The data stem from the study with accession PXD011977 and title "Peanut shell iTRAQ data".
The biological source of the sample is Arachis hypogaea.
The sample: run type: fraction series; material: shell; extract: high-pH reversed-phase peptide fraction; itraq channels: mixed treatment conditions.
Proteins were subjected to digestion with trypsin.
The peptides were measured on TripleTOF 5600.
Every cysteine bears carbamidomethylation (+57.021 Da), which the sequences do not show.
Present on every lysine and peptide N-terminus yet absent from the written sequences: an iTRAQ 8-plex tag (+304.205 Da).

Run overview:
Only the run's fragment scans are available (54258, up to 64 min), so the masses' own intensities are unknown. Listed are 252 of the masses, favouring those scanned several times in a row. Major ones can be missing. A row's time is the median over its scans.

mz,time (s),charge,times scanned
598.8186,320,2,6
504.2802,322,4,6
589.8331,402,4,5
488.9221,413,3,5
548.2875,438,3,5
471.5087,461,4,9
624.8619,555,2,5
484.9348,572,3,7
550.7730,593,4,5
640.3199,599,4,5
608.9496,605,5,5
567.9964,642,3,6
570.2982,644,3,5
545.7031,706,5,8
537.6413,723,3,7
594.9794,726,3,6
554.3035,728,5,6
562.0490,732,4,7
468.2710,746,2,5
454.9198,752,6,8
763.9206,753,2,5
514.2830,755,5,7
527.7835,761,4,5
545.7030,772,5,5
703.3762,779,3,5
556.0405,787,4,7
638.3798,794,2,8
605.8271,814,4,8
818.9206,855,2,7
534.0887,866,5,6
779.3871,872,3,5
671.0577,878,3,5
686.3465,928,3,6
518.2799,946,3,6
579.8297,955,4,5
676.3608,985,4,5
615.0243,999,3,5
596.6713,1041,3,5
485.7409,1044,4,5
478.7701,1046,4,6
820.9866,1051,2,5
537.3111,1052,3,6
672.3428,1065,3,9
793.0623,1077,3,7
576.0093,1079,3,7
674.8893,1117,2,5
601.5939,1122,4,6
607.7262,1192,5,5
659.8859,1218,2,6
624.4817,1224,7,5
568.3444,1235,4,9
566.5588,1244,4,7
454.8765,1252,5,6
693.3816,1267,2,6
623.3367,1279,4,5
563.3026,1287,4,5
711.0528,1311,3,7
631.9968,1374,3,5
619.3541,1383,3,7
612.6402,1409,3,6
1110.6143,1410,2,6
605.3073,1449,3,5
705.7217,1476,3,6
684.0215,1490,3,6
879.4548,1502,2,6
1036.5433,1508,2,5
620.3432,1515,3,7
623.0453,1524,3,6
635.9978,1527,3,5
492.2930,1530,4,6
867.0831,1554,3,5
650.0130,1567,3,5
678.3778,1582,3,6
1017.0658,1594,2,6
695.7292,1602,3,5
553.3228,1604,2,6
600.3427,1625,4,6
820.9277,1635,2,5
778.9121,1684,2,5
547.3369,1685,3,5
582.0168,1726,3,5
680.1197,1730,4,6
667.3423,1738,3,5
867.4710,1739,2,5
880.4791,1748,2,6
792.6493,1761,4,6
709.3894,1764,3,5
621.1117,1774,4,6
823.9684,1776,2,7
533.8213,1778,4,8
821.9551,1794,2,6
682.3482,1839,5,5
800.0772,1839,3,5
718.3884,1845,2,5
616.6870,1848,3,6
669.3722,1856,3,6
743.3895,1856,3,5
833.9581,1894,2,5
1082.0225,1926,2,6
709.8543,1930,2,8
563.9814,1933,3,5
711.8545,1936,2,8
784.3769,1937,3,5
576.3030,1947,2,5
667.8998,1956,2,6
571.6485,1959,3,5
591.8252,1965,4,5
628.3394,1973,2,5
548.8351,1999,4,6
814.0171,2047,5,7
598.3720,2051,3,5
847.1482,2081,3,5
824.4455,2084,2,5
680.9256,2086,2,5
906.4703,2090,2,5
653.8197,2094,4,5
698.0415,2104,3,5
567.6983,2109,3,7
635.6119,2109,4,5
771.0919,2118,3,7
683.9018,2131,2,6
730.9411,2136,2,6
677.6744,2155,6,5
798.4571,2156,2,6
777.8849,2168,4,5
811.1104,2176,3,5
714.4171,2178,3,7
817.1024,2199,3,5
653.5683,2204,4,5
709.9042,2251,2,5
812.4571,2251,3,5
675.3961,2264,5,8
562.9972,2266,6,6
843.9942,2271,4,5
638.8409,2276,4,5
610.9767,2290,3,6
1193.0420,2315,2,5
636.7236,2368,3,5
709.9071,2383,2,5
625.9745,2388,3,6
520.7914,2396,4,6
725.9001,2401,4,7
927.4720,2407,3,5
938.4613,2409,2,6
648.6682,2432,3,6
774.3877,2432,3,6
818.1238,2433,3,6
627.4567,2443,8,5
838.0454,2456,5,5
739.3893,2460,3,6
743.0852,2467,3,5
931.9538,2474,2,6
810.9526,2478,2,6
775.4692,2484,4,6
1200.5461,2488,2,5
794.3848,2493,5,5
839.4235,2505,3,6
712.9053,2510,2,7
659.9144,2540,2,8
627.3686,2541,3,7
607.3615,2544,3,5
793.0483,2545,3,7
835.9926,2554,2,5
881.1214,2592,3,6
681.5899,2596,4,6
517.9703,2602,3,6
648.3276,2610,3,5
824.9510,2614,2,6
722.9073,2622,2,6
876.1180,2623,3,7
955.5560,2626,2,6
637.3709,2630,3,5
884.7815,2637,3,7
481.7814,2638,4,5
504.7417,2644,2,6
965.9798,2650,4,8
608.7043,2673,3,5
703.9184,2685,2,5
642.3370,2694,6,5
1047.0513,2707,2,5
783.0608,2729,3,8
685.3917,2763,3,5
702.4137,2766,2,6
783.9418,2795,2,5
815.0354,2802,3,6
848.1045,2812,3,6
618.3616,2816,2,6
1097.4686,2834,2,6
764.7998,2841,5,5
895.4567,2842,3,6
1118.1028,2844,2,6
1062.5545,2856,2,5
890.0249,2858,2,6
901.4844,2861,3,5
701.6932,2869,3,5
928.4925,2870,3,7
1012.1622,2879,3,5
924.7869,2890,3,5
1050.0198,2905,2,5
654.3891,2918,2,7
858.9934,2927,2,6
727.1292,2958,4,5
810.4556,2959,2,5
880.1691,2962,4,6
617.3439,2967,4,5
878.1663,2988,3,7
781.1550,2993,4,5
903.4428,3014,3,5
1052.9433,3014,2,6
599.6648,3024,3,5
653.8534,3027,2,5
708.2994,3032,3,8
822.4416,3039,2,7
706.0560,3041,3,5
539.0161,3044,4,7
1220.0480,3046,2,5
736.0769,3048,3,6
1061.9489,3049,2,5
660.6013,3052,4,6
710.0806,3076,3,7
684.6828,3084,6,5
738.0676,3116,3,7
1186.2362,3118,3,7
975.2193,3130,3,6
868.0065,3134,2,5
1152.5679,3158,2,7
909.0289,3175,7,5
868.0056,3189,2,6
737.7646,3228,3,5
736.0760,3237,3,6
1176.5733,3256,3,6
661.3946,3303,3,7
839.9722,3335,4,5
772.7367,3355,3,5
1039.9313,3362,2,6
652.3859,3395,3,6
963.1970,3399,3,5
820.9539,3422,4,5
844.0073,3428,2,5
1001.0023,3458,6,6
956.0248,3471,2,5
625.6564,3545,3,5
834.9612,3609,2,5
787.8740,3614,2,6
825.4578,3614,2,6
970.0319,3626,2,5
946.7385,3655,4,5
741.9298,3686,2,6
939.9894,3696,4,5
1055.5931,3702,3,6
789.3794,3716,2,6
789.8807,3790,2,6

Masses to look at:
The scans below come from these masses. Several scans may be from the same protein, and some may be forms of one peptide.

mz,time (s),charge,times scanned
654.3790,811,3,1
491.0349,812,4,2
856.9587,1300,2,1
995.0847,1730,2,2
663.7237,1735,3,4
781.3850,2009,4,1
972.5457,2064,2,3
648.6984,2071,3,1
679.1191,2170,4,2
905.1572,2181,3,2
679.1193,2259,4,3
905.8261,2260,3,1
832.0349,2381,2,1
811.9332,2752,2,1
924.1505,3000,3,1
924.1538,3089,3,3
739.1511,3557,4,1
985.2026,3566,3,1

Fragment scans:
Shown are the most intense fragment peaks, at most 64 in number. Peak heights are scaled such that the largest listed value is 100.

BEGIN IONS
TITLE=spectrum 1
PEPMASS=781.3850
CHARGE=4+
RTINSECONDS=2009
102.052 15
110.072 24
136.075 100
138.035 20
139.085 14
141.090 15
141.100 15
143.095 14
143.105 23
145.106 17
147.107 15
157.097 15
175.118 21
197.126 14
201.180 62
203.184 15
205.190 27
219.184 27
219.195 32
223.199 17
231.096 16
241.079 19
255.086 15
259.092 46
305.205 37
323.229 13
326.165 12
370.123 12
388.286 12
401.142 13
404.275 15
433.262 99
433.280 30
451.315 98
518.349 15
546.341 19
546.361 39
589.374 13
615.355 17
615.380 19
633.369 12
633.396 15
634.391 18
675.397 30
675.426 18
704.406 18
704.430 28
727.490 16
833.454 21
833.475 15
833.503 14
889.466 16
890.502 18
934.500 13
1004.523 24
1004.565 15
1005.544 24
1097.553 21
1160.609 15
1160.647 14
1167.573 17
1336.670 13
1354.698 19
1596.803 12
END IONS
What each peak is:
  110.072 imm. H
  136.075 imm. Y
  451.315 y1+
  546.361 b2+
  615.380 b3-H2O+
  633.396 b3+
  675.397 y3+
  704.430 b4+
  833.475 b5+
  890.502 b6+
  934.500 y5+
  1004.523 b7+
  1097.553 y6+
  1167.573 b8+
  1336.670 y8-H2O+
  1354.698 y8+
  1596.803 y10+
Peptide: QLSAEGNYTEEELEQYMQSHK (confidence 0.99)
Source protein: J domain-containing protein (Ahy_B06g085851, A0A444YVX1)

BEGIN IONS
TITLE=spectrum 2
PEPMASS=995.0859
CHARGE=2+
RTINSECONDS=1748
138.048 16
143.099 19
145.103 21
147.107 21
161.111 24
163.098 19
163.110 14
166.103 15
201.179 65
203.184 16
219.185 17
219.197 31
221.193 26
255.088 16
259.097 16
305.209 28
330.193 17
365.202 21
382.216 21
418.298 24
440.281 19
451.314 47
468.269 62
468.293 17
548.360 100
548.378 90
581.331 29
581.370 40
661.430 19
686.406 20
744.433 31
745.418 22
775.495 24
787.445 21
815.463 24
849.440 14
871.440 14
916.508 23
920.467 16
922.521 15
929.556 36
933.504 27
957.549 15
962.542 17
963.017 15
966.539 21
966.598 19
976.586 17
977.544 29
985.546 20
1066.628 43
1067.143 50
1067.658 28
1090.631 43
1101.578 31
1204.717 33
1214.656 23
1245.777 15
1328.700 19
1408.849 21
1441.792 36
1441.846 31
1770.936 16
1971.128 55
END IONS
What each peak is:
  305.209 whole tag
  440.281 a1+
  451.314 y1+
  468.269 b1+
  548.378 y2+
  581.370 b2+
  744.433 b3+
  775.495 y4+
  815.463 b4+
  916.508 b5+
  1101.578 b7+
  1214.656 b8+
  1328.700 b9+
  1441.792 b10+
Peptide: YIYATANINLPK (confidence 0.99)
Source protein: Fungal lipase-type domain-containing protein (Ahy_B06g079907, A0A444YGN1)

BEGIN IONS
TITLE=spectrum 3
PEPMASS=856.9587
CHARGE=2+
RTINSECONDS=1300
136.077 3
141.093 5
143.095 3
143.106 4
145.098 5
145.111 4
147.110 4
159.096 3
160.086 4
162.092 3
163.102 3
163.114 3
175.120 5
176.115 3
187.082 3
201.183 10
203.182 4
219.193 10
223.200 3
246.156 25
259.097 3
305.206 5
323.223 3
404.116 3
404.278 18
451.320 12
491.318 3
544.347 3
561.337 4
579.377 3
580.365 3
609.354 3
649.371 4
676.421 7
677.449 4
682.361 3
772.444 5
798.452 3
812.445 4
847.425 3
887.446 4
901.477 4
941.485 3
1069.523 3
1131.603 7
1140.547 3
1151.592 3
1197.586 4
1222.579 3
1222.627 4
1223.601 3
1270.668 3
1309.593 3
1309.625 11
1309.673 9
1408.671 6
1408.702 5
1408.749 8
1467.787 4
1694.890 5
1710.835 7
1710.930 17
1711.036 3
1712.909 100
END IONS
What each peak is:
  136.077 imm. Y
  175.120 y1+
  246.156 y2+
  404.278 b1+
  491.318 b2+
  544.347 b3-H2O+
  649.371 b4+
  772.444 y7+
  812.445 b5+
  901.477 y8+
  941.485 b6+
  1151.592 y10+
  1222.627 y11+
  1309.625 y12+
  1467.787 b11+
  1712.909 parent+
Peptide: VSASYEQALVDAR (confidence 0.99)
Source protein: CCR4-NOT transcription complex subunit (Ahy_A01g000153, A0A445EJJ1)

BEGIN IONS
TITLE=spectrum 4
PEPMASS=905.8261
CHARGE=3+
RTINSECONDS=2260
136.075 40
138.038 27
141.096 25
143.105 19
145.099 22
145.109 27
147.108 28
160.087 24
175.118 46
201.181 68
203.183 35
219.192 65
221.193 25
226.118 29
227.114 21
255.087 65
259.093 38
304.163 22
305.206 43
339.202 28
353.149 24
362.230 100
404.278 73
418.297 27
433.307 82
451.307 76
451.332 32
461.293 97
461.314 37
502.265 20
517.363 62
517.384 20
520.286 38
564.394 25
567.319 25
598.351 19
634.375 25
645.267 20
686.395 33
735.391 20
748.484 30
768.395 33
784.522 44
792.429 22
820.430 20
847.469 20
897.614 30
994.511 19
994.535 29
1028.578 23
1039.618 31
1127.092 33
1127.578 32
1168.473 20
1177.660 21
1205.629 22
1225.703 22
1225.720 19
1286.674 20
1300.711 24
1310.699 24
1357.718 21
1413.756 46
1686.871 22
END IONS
What each peak is:
  175.118 y1+
  339.202 internal-PQL
  362.230 b1+
  433.307 a2+
  520.286 y4+
  1039.618 y6+
  1127.092 y17++
  1225.703 y7+
  1300.711 b10+
  1357.718 b11+
  1413.756 y9+
  1686.871 y12+
Peptide: GVPQLLDASN[+0.9840]GMWSKPTFR selected as M+2 (confidence 0.70) or GVPQ[+0.9840]LLDASNGMWSKPTFR selected as M+2 (confidence 0.05) or another sequence or form (confidence 0.25)
Source protein: Pyruvate kinase (Ahy_B05g073874, A0A444YX87), if the peptide is right

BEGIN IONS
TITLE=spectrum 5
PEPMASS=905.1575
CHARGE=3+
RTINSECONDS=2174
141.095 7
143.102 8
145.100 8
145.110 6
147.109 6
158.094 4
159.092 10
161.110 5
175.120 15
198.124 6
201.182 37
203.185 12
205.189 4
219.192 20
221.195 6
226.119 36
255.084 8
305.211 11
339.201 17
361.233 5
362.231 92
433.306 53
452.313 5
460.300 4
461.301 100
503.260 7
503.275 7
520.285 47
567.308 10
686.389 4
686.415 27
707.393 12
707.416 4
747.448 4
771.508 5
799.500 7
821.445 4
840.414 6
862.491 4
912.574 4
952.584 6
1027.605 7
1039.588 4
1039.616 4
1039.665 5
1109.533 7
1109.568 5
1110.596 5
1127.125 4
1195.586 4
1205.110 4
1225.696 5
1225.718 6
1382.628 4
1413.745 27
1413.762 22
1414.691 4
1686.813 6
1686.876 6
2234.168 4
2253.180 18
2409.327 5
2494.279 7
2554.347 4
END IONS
What each peak is:
  158.094 y1-NH3+
  159.092 imm. W
  175.120 y1+
  198.124 internal-PQ-CO
  226.119 internal-PQ
  305.211 whole tag
  339.201 internal-PQL
  362.231 b1+
  433.306 a2+
  461.301 b2+
  503.260 y4-NH3+
  520.285 y4+
  567.308 internal-PQLLD
  686.415 b4+
  707.393 y9++
  799.500 b5+
  912.574 b6+
  952.584 y5+
  1027.605 b7+
  1039.616 y6+
  1225.696 y7+
  1413.762 y9+
  1686.876 y12+
  2253.180 y17+
Peptide: GVPQLLDASN[+0.9840]GMWSKPTFR (confidence 0.98)
Source protein: Pyruvate kinase (Ahy_B05g073874, A0A444YX87)

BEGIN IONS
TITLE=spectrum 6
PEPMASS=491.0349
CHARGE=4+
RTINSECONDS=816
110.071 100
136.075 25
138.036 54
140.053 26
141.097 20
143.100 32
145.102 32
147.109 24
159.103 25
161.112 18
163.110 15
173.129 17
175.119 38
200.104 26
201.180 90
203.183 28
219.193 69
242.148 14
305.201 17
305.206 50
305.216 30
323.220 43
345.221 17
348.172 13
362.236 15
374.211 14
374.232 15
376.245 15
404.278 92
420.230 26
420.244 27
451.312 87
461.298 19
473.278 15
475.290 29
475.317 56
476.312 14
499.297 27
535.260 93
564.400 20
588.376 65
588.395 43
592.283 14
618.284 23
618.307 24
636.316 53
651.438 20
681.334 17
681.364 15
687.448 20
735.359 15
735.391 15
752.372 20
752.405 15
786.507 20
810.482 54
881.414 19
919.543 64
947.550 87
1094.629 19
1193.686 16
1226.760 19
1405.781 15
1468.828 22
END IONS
What each peak is:
  110.071 imm. H
  305.216 whole tag
  420.244 b1+
  451.312 y1+
  535.260 b2+
  588.376 y2+
  618.307 b3-H2O+
  636.316 b3+
  687.448 y3+
  735.391 b4+
  786.507 y4+
  1226.760 y8+
Peptide: DDTVAQQIVVHK (confidence 0.99)
Source protein: ATP-dependent 6-phosphofructokinase (PFK, A0A445CFH7)

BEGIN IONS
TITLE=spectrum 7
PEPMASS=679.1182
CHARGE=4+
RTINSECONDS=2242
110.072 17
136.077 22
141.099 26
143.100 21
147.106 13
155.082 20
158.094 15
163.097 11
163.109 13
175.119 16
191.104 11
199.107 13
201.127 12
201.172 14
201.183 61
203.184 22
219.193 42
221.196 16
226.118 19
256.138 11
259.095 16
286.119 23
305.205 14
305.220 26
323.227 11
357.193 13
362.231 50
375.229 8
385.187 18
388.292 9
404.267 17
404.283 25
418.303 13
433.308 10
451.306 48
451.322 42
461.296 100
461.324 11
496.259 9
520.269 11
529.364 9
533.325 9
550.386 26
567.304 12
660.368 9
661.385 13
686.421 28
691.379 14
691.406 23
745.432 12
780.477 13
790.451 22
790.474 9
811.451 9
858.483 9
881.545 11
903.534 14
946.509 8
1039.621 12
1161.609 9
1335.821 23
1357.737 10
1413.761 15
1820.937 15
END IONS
The same neutral mass as scan 5, at another charge. Recurring here: that scan's b1+, b2+, b4+, y1+, y6+ and y9+.
What each peak is:
  158.094 y1-NH3+
  175.119 y1+
  362.231 b1+
  433.308 a2+
  461.296 b2+
  686.421 b4+
  1039.621 y6+
  1357.737 b11+
  1413.761 y9+
Peptide: GVPQLLDASN[+0.9840]GMWSKPTFR (confidence 0.60) or another sequence or form (confidence 0.40)
Source protein: Pyruvate kinase (Ahy_B05g073874, A0A444YX87), if the peptide is right

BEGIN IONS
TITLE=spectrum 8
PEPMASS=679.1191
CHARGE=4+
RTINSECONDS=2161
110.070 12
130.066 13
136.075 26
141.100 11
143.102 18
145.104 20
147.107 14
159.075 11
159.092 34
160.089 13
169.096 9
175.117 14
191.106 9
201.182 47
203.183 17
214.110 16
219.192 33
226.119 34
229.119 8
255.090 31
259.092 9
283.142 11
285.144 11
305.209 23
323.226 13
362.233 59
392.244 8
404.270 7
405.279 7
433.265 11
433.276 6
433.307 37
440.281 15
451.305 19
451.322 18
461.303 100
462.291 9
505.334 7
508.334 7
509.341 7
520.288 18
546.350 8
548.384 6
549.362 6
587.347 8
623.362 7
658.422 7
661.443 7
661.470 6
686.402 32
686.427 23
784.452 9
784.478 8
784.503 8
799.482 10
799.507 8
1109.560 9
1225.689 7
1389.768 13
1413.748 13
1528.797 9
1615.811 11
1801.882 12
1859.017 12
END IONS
The same neutral mass as scan 5, at another charge and at about the same time. The peaks in common include that scan's b1+, b2+, b4+, b5+, y1+, y4+, y7+ and y9+.
What each peak is:
  159.092 imm. W
  175.117 y1+
  305.209 whole tag
  362.233 b1+
  433.307 a2+
  461.303 b2+
  520.288 y4+
  658.422 a4+
  686.402 b4+
  799.507 b5+
  1225.689 y7+
  1413.748 y9+
  1528.797 y10+
  1615.811 y11+
  1801.882 y13+
Peptide: GVPQLLDASN[+0.9840]GMWSKPTFR (confidence 0.95)
Source protein: Pyruvate kinase (Ahy_B05g073874, A0A444YX87)

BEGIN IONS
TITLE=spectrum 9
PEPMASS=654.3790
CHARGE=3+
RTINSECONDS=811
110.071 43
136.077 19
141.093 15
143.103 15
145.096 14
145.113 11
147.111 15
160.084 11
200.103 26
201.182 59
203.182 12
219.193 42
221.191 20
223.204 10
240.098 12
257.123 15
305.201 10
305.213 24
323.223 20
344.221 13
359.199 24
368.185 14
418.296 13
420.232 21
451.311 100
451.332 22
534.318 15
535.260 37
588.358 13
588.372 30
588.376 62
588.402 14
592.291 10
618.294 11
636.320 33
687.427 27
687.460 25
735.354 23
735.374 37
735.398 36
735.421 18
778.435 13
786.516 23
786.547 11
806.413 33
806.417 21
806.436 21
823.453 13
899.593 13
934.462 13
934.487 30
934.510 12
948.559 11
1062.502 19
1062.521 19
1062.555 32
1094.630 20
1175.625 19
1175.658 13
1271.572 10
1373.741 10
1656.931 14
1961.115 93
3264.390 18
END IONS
The same neutral mass as scan 6, in a different charge state and at about the same time. Recurring here: that scan's b2+, b3+, b4+, y1+, y2+ and y4+.
What each peak is:
  110.071 imm. H
  344.221 y3++
  420.232 b1+
  451.311 y1+
  535.260 b2+
  588.376 y2+
  618.294 b3-H2O+
  636.320 b3+
  687.427 y3+
  735.374 b4+
  786.516 y4+
  806.417 b5+
  899.593 y5+
  934.487 b6+
  1062.521 b7+
  1175.625 b8+
  1373.741 b10+
  1961.115 parent+
Peptide: DDTVAQQIVVHK (confidence 0.99)
Source protein: ATP-dependent 6-phosphofructokinase (PFK, A0A445CFH7)

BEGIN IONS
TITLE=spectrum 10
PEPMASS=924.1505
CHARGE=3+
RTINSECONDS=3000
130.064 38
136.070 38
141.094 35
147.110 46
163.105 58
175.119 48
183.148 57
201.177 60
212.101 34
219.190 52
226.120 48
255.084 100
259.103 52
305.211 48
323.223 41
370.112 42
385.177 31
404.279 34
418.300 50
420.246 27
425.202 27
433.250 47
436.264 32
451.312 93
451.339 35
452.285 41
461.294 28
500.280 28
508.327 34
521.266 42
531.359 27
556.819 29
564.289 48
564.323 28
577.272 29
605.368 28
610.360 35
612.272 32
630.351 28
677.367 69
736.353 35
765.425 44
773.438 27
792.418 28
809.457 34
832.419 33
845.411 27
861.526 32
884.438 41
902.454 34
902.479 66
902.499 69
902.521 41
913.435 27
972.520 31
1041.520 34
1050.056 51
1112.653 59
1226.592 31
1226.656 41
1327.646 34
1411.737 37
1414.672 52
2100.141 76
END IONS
What each peak is:
  175.119 y1+
  305.211 whole tag
  500.280 y4-NH3+
  521.266 y8++
  564.289 b3+
  677.367 b4+
  765.425 y6+
  902.479 b6+
  1041.520 y8+
  1226.592 y10+
  1327.646 y11+
  1414.672 y12+
Peptide: SGDLPQPIMLSTGQEFTFTIQR (confidence 0.90)
Source protein: Pyruvate kinase (Ahy_B05g073874, A0A444YX87)

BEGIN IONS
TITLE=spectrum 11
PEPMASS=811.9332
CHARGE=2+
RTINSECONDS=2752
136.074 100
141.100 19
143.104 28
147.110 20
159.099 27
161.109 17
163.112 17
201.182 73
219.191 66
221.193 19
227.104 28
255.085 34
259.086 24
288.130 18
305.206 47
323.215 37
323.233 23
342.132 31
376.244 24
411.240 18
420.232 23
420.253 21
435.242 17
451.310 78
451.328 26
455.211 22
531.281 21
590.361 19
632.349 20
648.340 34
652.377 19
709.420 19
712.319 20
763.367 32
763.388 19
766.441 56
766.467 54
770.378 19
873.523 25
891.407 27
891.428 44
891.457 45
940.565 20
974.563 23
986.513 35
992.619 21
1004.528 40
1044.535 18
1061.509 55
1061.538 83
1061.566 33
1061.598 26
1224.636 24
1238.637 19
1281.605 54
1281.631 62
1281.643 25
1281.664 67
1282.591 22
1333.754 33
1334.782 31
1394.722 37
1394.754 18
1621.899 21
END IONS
What each peak is:
  136.074 imm. Y
  420.232 b1+
  648.340 b3+
  763.367 b4+
  891.428 b5+
  986.513 b6-H2O+
  1004.528 b6+
  1044.535 b7-NH3+
  1061.538 b7+
  1281.631 b9+
  1394.722 b10+
Peptide: DLDDQLGYGIIP (confidence 0.99)
Source protein: MATH domain-containing protein (Ahy_A02g004957, A0A445E589)

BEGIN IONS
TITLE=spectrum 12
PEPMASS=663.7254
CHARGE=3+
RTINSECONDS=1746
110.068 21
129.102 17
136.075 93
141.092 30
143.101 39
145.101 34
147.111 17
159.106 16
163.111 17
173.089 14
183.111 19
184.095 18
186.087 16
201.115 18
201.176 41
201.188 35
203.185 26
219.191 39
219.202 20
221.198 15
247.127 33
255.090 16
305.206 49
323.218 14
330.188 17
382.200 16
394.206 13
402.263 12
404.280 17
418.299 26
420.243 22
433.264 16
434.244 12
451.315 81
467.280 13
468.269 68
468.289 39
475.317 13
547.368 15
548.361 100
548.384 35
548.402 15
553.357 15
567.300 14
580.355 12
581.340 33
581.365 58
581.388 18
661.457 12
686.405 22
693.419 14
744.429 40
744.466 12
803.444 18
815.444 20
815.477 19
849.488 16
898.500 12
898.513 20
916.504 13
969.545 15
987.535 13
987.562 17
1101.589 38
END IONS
Same neutral mass as scan 2, in a different charge state and at about the same time. The peaks in common include scan 2's b1+, b2+, b3+, b4+, b5+, b7+ and y1+.
What each peak is:
  136.075 imm. Y
  451.315 y1+
  468.269 b1+
  548.361 y2+
  553.357 a2+
  581.365 b2+
  661.457 y3+
  744.429 b3+
  815.444 b4+
  898.500 b5-H2O+
  916.504 b5+
  969.545 b6-H2O+
  987.535 b6+
  1101.589 b7+
Peptide: YIYATANINLPK (confidence 0.99)
Source protein: Fungal lipase-type domain-containing protein (Ahy_B06g079907, A0A444YGN1)

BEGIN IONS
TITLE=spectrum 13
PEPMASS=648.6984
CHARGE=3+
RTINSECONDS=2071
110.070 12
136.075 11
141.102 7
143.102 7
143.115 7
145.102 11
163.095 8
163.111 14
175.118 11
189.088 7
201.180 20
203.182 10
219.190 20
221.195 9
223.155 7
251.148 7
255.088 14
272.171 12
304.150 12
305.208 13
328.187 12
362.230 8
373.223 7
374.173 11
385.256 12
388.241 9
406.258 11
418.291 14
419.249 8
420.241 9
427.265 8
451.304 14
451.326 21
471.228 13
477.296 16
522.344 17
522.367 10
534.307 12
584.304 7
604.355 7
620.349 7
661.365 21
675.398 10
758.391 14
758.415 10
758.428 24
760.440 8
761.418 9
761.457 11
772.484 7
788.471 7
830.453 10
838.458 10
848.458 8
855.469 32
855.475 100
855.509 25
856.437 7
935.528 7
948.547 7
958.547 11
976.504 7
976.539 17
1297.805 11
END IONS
What each peak is:
  175.118 y1+
  272.171 y2+
  374.173 internal-PFE
  385.256 y3+
  406.258 b1+
  477.296 b2+
  584.304 internal-PPFEL
  661.365 y5+
  758.415 y6+
  761.418 y14-NH3++
  761.457 b5+
  830.453 b6-H2O+
  838.458 y7-NH3+
  855.475 y7+
  976.539 b7+
Peptide: TAGNLSQLPPFELPR (confidence 0.99)
Source protein: Plastid lipid-associated protein/fibrillin conserved domain-containing protein (Ahy_A09g043358, A0A445BI89)

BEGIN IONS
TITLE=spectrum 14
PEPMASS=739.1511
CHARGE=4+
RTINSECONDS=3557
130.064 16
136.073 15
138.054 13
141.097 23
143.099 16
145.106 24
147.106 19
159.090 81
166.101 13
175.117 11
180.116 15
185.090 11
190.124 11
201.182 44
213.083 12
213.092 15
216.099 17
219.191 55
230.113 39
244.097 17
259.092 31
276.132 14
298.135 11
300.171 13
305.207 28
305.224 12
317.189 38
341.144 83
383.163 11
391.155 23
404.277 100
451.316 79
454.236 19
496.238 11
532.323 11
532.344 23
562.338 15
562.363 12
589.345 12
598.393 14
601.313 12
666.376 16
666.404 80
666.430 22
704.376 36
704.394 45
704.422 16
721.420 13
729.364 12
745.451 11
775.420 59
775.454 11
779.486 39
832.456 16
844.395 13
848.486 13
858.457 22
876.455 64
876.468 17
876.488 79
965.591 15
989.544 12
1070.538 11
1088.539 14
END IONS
What each peak is:
  159.090 imm. W
  341.144 internal-PDQ
  404.277 b1+
  451.316 y1+
  532.344 b2+
  562.338 y2-NH3+
  666.376 y9-H2O++
  666.404 y3+
  704.394 b4+
  775.420 b5+
  779.486 y4+
  858.457 b6-H2O+
  876.468 b6+
  1070.538 b8-H2O+
  1088.539 b8+
Peptide: VQGDATPDQLFQDVGLWLSQK (confidence 0.99)
Source protein: ATP-dependent 6-phosphofructokinase (PFK, A0A445CFH7)

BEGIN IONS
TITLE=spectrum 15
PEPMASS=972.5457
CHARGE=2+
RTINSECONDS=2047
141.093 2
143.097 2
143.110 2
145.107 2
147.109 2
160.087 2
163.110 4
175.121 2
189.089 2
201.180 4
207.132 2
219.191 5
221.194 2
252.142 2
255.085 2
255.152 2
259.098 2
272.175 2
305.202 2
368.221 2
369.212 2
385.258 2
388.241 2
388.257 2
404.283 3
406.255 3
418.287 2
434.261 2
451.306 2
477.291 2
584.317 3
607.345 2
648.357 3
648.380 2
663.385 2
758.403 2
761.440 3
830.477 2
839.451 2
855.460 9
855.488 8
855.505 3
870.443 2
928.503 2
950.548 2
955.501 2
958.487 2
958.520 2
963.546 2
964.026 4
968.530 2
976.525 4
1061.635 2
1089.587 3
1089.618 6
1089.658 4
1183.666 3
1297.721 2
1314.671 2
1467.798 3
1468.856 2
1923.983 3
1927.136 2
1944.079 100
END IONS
Same neutral mass as scan 13, in a different charge state and at about the same time. Shared peaks include that scan's b1+, b2+, b5+, b7+, y1+, y2+, y3+ and y7+.
What each peak is:
  175.121 y1+
  272.175 y2+
  385.258 y3+
  406.255 b1+
  477.291 b2+
  648.357 b4+
  761.440 b5+
  830.477 b6-H2O+
  855.460 y7+
  950.548 y8-H2O+
  958.520 b7-H2O+
  963.546 parent-H2O++
  964.026 parent-NH3++
  976.525 b7+
  1089.618 b8+
  1183.666 y10+
  1467.798 y13+
  1944.079 parent+
Peptide: TAGNLSQLPPFELPR (confidence 0.99)
Source protein: Plastid lipid-associated protein/fibrillin conserved domain-containing protein (Ahy_A09g043358, A0A445BI89)

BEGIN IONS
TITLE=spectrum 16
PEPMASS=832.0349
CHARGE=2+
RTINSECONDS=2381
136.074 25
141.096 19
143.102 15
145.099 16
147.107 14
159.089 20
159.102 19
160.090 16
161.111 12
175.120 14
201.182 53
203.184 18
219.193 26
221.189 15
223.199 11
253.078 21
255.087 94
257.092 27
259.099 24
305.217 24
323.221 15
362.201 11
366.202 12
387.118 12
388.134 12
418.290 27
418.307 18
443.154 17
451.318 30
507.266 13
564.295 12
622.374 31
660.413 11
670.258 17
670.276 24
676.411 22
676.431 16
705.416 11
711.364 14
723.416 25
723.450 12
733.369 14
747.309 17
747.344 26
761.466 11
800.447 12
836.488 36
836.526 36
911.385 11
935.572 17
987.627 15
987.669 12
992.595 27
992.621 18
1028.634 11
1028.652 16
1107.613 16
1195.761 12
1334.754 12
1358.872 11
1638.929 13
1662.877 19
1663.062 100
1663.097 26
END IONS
What each peak is:
  418.290 b1+
  451.318 y1+
  660.413 b3+
  676.431 y3+
  761.466 b4+
  987.627 b6+
Peptide: LLETILPQK (confidence 0.90)
Source protein: Uncharacterized protein (Ahy_A02g009494, A0A445EH67)

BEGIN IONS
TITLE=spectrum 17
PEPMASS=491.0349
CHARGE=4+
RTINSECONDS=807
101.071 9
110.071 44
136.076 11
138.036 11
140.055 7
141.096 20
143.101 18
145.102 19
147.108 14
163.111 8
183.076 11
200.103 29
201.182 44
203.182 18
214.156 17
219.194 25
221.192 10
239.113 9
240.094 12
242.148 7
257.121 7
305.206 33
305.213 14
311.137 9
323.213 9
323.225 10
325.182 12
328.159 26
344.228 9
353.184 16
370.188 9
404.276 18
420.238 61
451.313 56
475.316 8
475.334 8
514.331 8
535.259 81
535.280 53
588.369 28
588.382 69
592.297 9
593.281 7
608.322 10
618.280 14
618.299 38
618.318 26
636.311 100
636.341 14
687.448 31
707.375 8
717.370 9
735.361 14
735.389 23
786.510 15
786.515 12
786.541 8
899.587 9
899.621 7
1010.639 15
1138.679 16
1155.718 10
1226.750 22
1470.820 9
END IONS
The same precursor as scan 6 and at about the same time. The peaks in common include that scan's b2+, b3+, b4+, y1+, y2+, y3+, y4+ and y8+.
What each peak is:
  101.071 imm. Q
  110.071 imm. H
  200.103 internal-AQ
  214.156 internal-QI-CO
  242.148 internal-QI
  305.213 whole tag
  328.159 internal-AQQ
  344.228 y3++
  420.238 b1+
  451.313 y1+
  514.331 y6++
  535.259 b2+
  588.382 y2+
  608.322 a3+
  618.299 b3-H2O+
  636.311 b3+
  687.448 y3+
  717.370 b4-H2O+
  735.389 b4+
  786.515 y4+
  899.587 y5+
  1010.639 y6-NH3+
  1138.679 y7-NH3+
  1155.718 y7+
  1226.750 y8+
Peptide: DDTVAQQIVVHK (confidence 0.99)
Source protein: ATP-dependent 6-phosphofructokinase (PFK, A0A445CFH7)

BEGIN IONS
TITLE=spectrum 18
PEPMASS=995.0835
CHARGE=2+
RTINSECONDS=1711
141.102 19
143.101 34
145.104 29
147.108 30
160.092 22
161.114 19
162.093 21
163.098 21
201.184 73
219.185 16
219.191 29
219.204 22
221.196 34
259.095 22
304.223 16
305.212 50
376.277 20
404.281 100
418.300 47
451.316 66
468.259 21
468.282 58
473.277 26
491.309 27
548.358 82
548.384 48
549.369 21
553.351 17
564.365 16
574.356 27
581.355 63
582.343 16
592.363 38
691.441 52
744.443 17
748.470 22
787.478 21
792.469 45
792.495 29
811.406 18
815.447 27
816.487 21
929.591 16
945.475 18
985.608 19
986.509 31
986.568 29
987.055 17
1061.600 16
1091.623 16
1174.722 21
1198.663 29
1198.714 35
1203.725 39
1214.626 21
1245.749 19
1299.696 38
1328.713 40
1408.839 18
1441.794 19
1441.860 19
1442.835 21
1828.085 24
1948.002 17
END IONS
The same neutral mass as scan 12, in a different charge state. Recurring here: that scan's b2+, b4+ and y1+.
What each peak is:
  305.212 whole tag
  451.316 y1+
  468.282 b1+
  581.355 b2+
  815.447 b4+
  985.608 y6-NH3+
  986.568 parent-NH3++
  1174.722 y8+
  1245.749 y9+
  1328.713 b9+
  1441.794 b10+
Peptide: YIYATANINLPK (confidence 0.99)
Source protein: Fungal lipase-type domain-containing protein (Ahy_B06g079907, A0A444YGN1)

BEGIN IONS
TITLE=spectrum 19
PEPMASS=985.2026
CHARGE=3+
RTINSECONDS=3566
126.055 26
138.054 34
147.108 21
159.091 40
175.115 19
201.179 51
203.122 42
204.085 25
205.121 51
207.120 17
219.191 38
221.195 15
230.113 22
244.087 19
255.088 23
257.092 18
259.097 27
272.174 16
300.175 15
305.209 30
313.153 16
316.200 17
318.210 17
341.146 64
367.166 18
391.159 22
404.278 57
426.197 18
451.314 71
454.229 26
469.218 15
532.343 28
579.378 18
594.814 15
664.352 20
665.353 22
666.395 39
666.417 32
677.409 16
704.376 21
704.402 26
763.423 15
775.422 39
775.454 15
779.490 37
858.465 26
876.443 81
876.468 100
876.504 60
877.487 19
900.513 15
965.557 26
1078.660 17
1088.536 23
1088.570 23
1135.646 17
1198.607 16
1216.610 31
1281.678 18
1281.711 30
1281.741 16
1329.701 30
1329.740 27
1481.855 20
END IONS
The same neutral mass as scan 14, in a different charge state and at about the same time. The peaks in common include scan 14's b1+, b2+, b5+, b6+, b8+, y1+, y3+ and y4+.
What each peak is:
  159.091 imm. W
  305.209 whole tag
  341.146 internal-PDQ
  391.159 internal-FQD
  404.278 b1+
  451.314 y1+
  454.229 internal-PDQL
  532.343 b2+
  579.378 y2+
  666.395 y9-H2O++
  666.417 y3+
  704.376 b4+
  775.422 b5+
  779.490 y4+
  858.465 b6-H2O+
  876.468 b6+
  965.557 y5+
  1078.660 y6+
  1088.536 b8+
  1198.607 b9-H2O+
  1216.610 b9+
  1329.701 b10+
Peptide: VQGDATPDQLFQDVGLWLSQK (confidence 0.99)
Source protein: ATP-dependent 6-phosphofructokinase (PFK, A0A445CFH7)

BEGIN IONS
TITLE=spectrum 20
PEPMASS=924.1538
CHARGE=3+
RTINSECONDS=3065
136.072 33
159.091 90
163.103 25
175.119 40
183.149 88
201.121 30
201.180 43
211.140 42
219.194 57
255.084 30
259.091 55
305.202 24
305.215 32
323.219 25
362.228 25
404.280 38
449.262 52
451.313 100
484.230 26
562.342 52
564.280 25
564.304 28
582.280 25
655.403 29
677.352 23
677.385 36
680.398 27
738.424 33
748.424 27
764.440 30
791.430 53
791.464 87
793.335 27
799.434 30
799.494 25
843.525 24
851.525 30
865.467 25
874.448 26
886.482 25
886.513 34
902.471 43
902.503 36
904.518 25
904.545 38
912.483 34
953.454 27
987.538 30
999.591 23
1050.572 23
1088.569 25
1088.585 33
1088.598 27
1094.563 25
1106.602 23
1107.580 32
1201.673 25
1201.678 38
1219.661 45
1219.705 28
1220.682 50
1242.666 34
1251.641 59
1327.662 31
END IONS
What each peak is:
  175.119 y1+
  449.262 b2+
  564.304 b3+
  677.385 b4+
  902.503 b6+
  912.483 y7+
  1327.662 y11+
Peptide: SGDLPQPIMLSTGQEFTFTIQR (confidence 0.90)
Source protein: Pyruvate kinase (Ahy_B05g073874, A0A444YX87)

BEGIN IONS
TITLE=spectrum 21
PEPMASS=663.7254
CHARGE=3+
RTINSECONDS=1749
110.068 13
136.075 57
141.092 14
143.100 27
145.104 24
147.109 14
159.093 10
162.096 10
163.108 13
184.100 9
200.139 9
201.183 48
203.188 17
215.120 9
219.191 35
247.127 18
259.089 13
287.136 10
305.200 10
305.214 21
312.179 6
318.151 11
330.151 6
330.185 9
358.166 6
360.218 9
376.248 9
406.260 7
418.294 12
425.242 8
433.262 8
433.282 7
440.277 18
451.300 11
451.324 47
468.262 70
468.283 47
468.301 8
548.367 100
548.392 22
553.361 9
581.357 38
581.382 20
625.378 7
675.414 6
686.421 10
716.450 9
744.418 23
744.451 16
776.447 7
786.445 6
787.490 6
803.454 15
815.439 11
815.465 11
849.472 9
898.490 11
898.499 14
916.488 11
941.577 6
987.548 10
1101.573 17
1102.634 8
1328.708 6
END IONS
Same precursor as scan 12 and at about the same time. The peaks in common include scan 12's b2+, b3+, b5+, b6+, b7+, y1+ and y2+.
What each peak is:
  136.075 imm. Y
  440.277 a1+
  451.324 y1+
  468.283 b1+
  548.367 y2+
  553.361 a2+
  581.357 b2+
  744.418 b3+
  815.465 b4+
  898.499 b5-H2O+
  916.488 b5+
  987.548 b6+
  1101.573 b7+
  1328.708 b9+
Peptide: YIYATANINLPK (confidence 0.99)
Source protein: Fungal lipase-type domain-containing protein (Ahy_B06g079907, A0A444YGN1)

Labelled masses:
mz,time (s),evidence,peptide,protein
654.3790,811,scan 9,DDTVAQQIVVHK,PFK
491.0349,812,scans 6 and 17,DDTVAQQIVVHK,PFK
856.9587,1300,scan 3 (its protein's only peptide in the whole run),VSASYEQALVDAR,CCR4-NOT transcription complex subunit (A0A445EJJ1) (rests on one peptide)
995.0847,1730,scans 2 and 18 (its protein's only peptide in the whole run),YIYATANINLPK,Fungal lipase-type domain-containing protein (A0A444YGN1) (rests on one peptide)
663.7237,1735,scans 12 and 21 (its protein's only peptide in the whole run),YIYATANINLPK,Fungal lipase-type domain-containing protein (A0A444YGN1) (rests on one peptide)
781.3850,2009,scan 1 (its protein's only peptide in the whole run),QLSAEGNYTEEELEQYMQSHK,J domain-containing protein (A0A444YVX1) (rests on one peptide)
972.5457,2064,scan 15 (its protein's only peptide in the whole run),TAGNLSQLPPFELPR,Plastid lipid-associated protein/fibrillin conserved domain-containing protein (A0A445BI89) (rests on one peptide)
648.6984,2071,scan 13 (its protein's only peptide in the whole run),TAGNLSQLPPFELPR,Plastid lipid-associated protein/fibrillin conserved domain-containing protein (A0A445BI89) (rests on one peptide)
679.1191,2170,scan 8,GVPQLLDASN[+0.9840]GMWSKPTFR,Pyruvate kinase (A0A444YX87)
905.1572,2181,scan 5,GVPQLLDASN[+0.9840]GMWSKPTFR,Pyruvate kinase (A0A444YX87)
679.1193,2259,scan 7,GVPQLLDASN[+0.9840]GMWSKPTFR (uncertain),"Pyruvate kinase (A0A444YX87), if the peptide is right"
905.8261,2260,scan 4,GVPQLLDASN[+0.9840]GMWSKPTFR selected as M+2 (uncertain),"Pyruvate kinase (A0A444YX87), if the peptide is right"
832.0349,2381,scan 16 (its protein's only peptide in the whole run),LLETILPQK,Uncharacterized protein (A0A445EH67) (rests on one peptide)
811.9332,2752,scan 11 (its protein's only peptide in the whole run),DLDDQLGYGIIP,MATH domain-containing protein (A0A445E589) (rests on one peptide)
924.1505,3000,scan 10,SGDLPQPIMLSTGQEFTFTIQR,Pyruvate kinase (A0A444YX87)
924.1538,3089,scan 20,SGDLPQPIMLSTGQEFTFTIQR,Pyruvate kinase (A0A444YX87)
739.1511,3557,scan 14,VQGDATPDQLFQDVGLWLSQK,PFK
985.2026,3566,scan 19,VQGDATPDQLFQDVGLWLSQK,PFK

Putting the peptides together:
- Scans 5, 8, 10 and 20: 2 peptides of Pyruvate kinase (Ahy_B05g073874, A0A444YX87). These scans cover residues 86-104 and 178-199 of its 539 residues. Scans 4 and 7 may belong here too.
- Scans 6, 9, 14, 17 and 19: 2 peptides of ATP-dependent 6-phosphofructokinase (PFK, A0A445CFH7). These scans cover residues 52-63 and 331-351 of its 470 residues.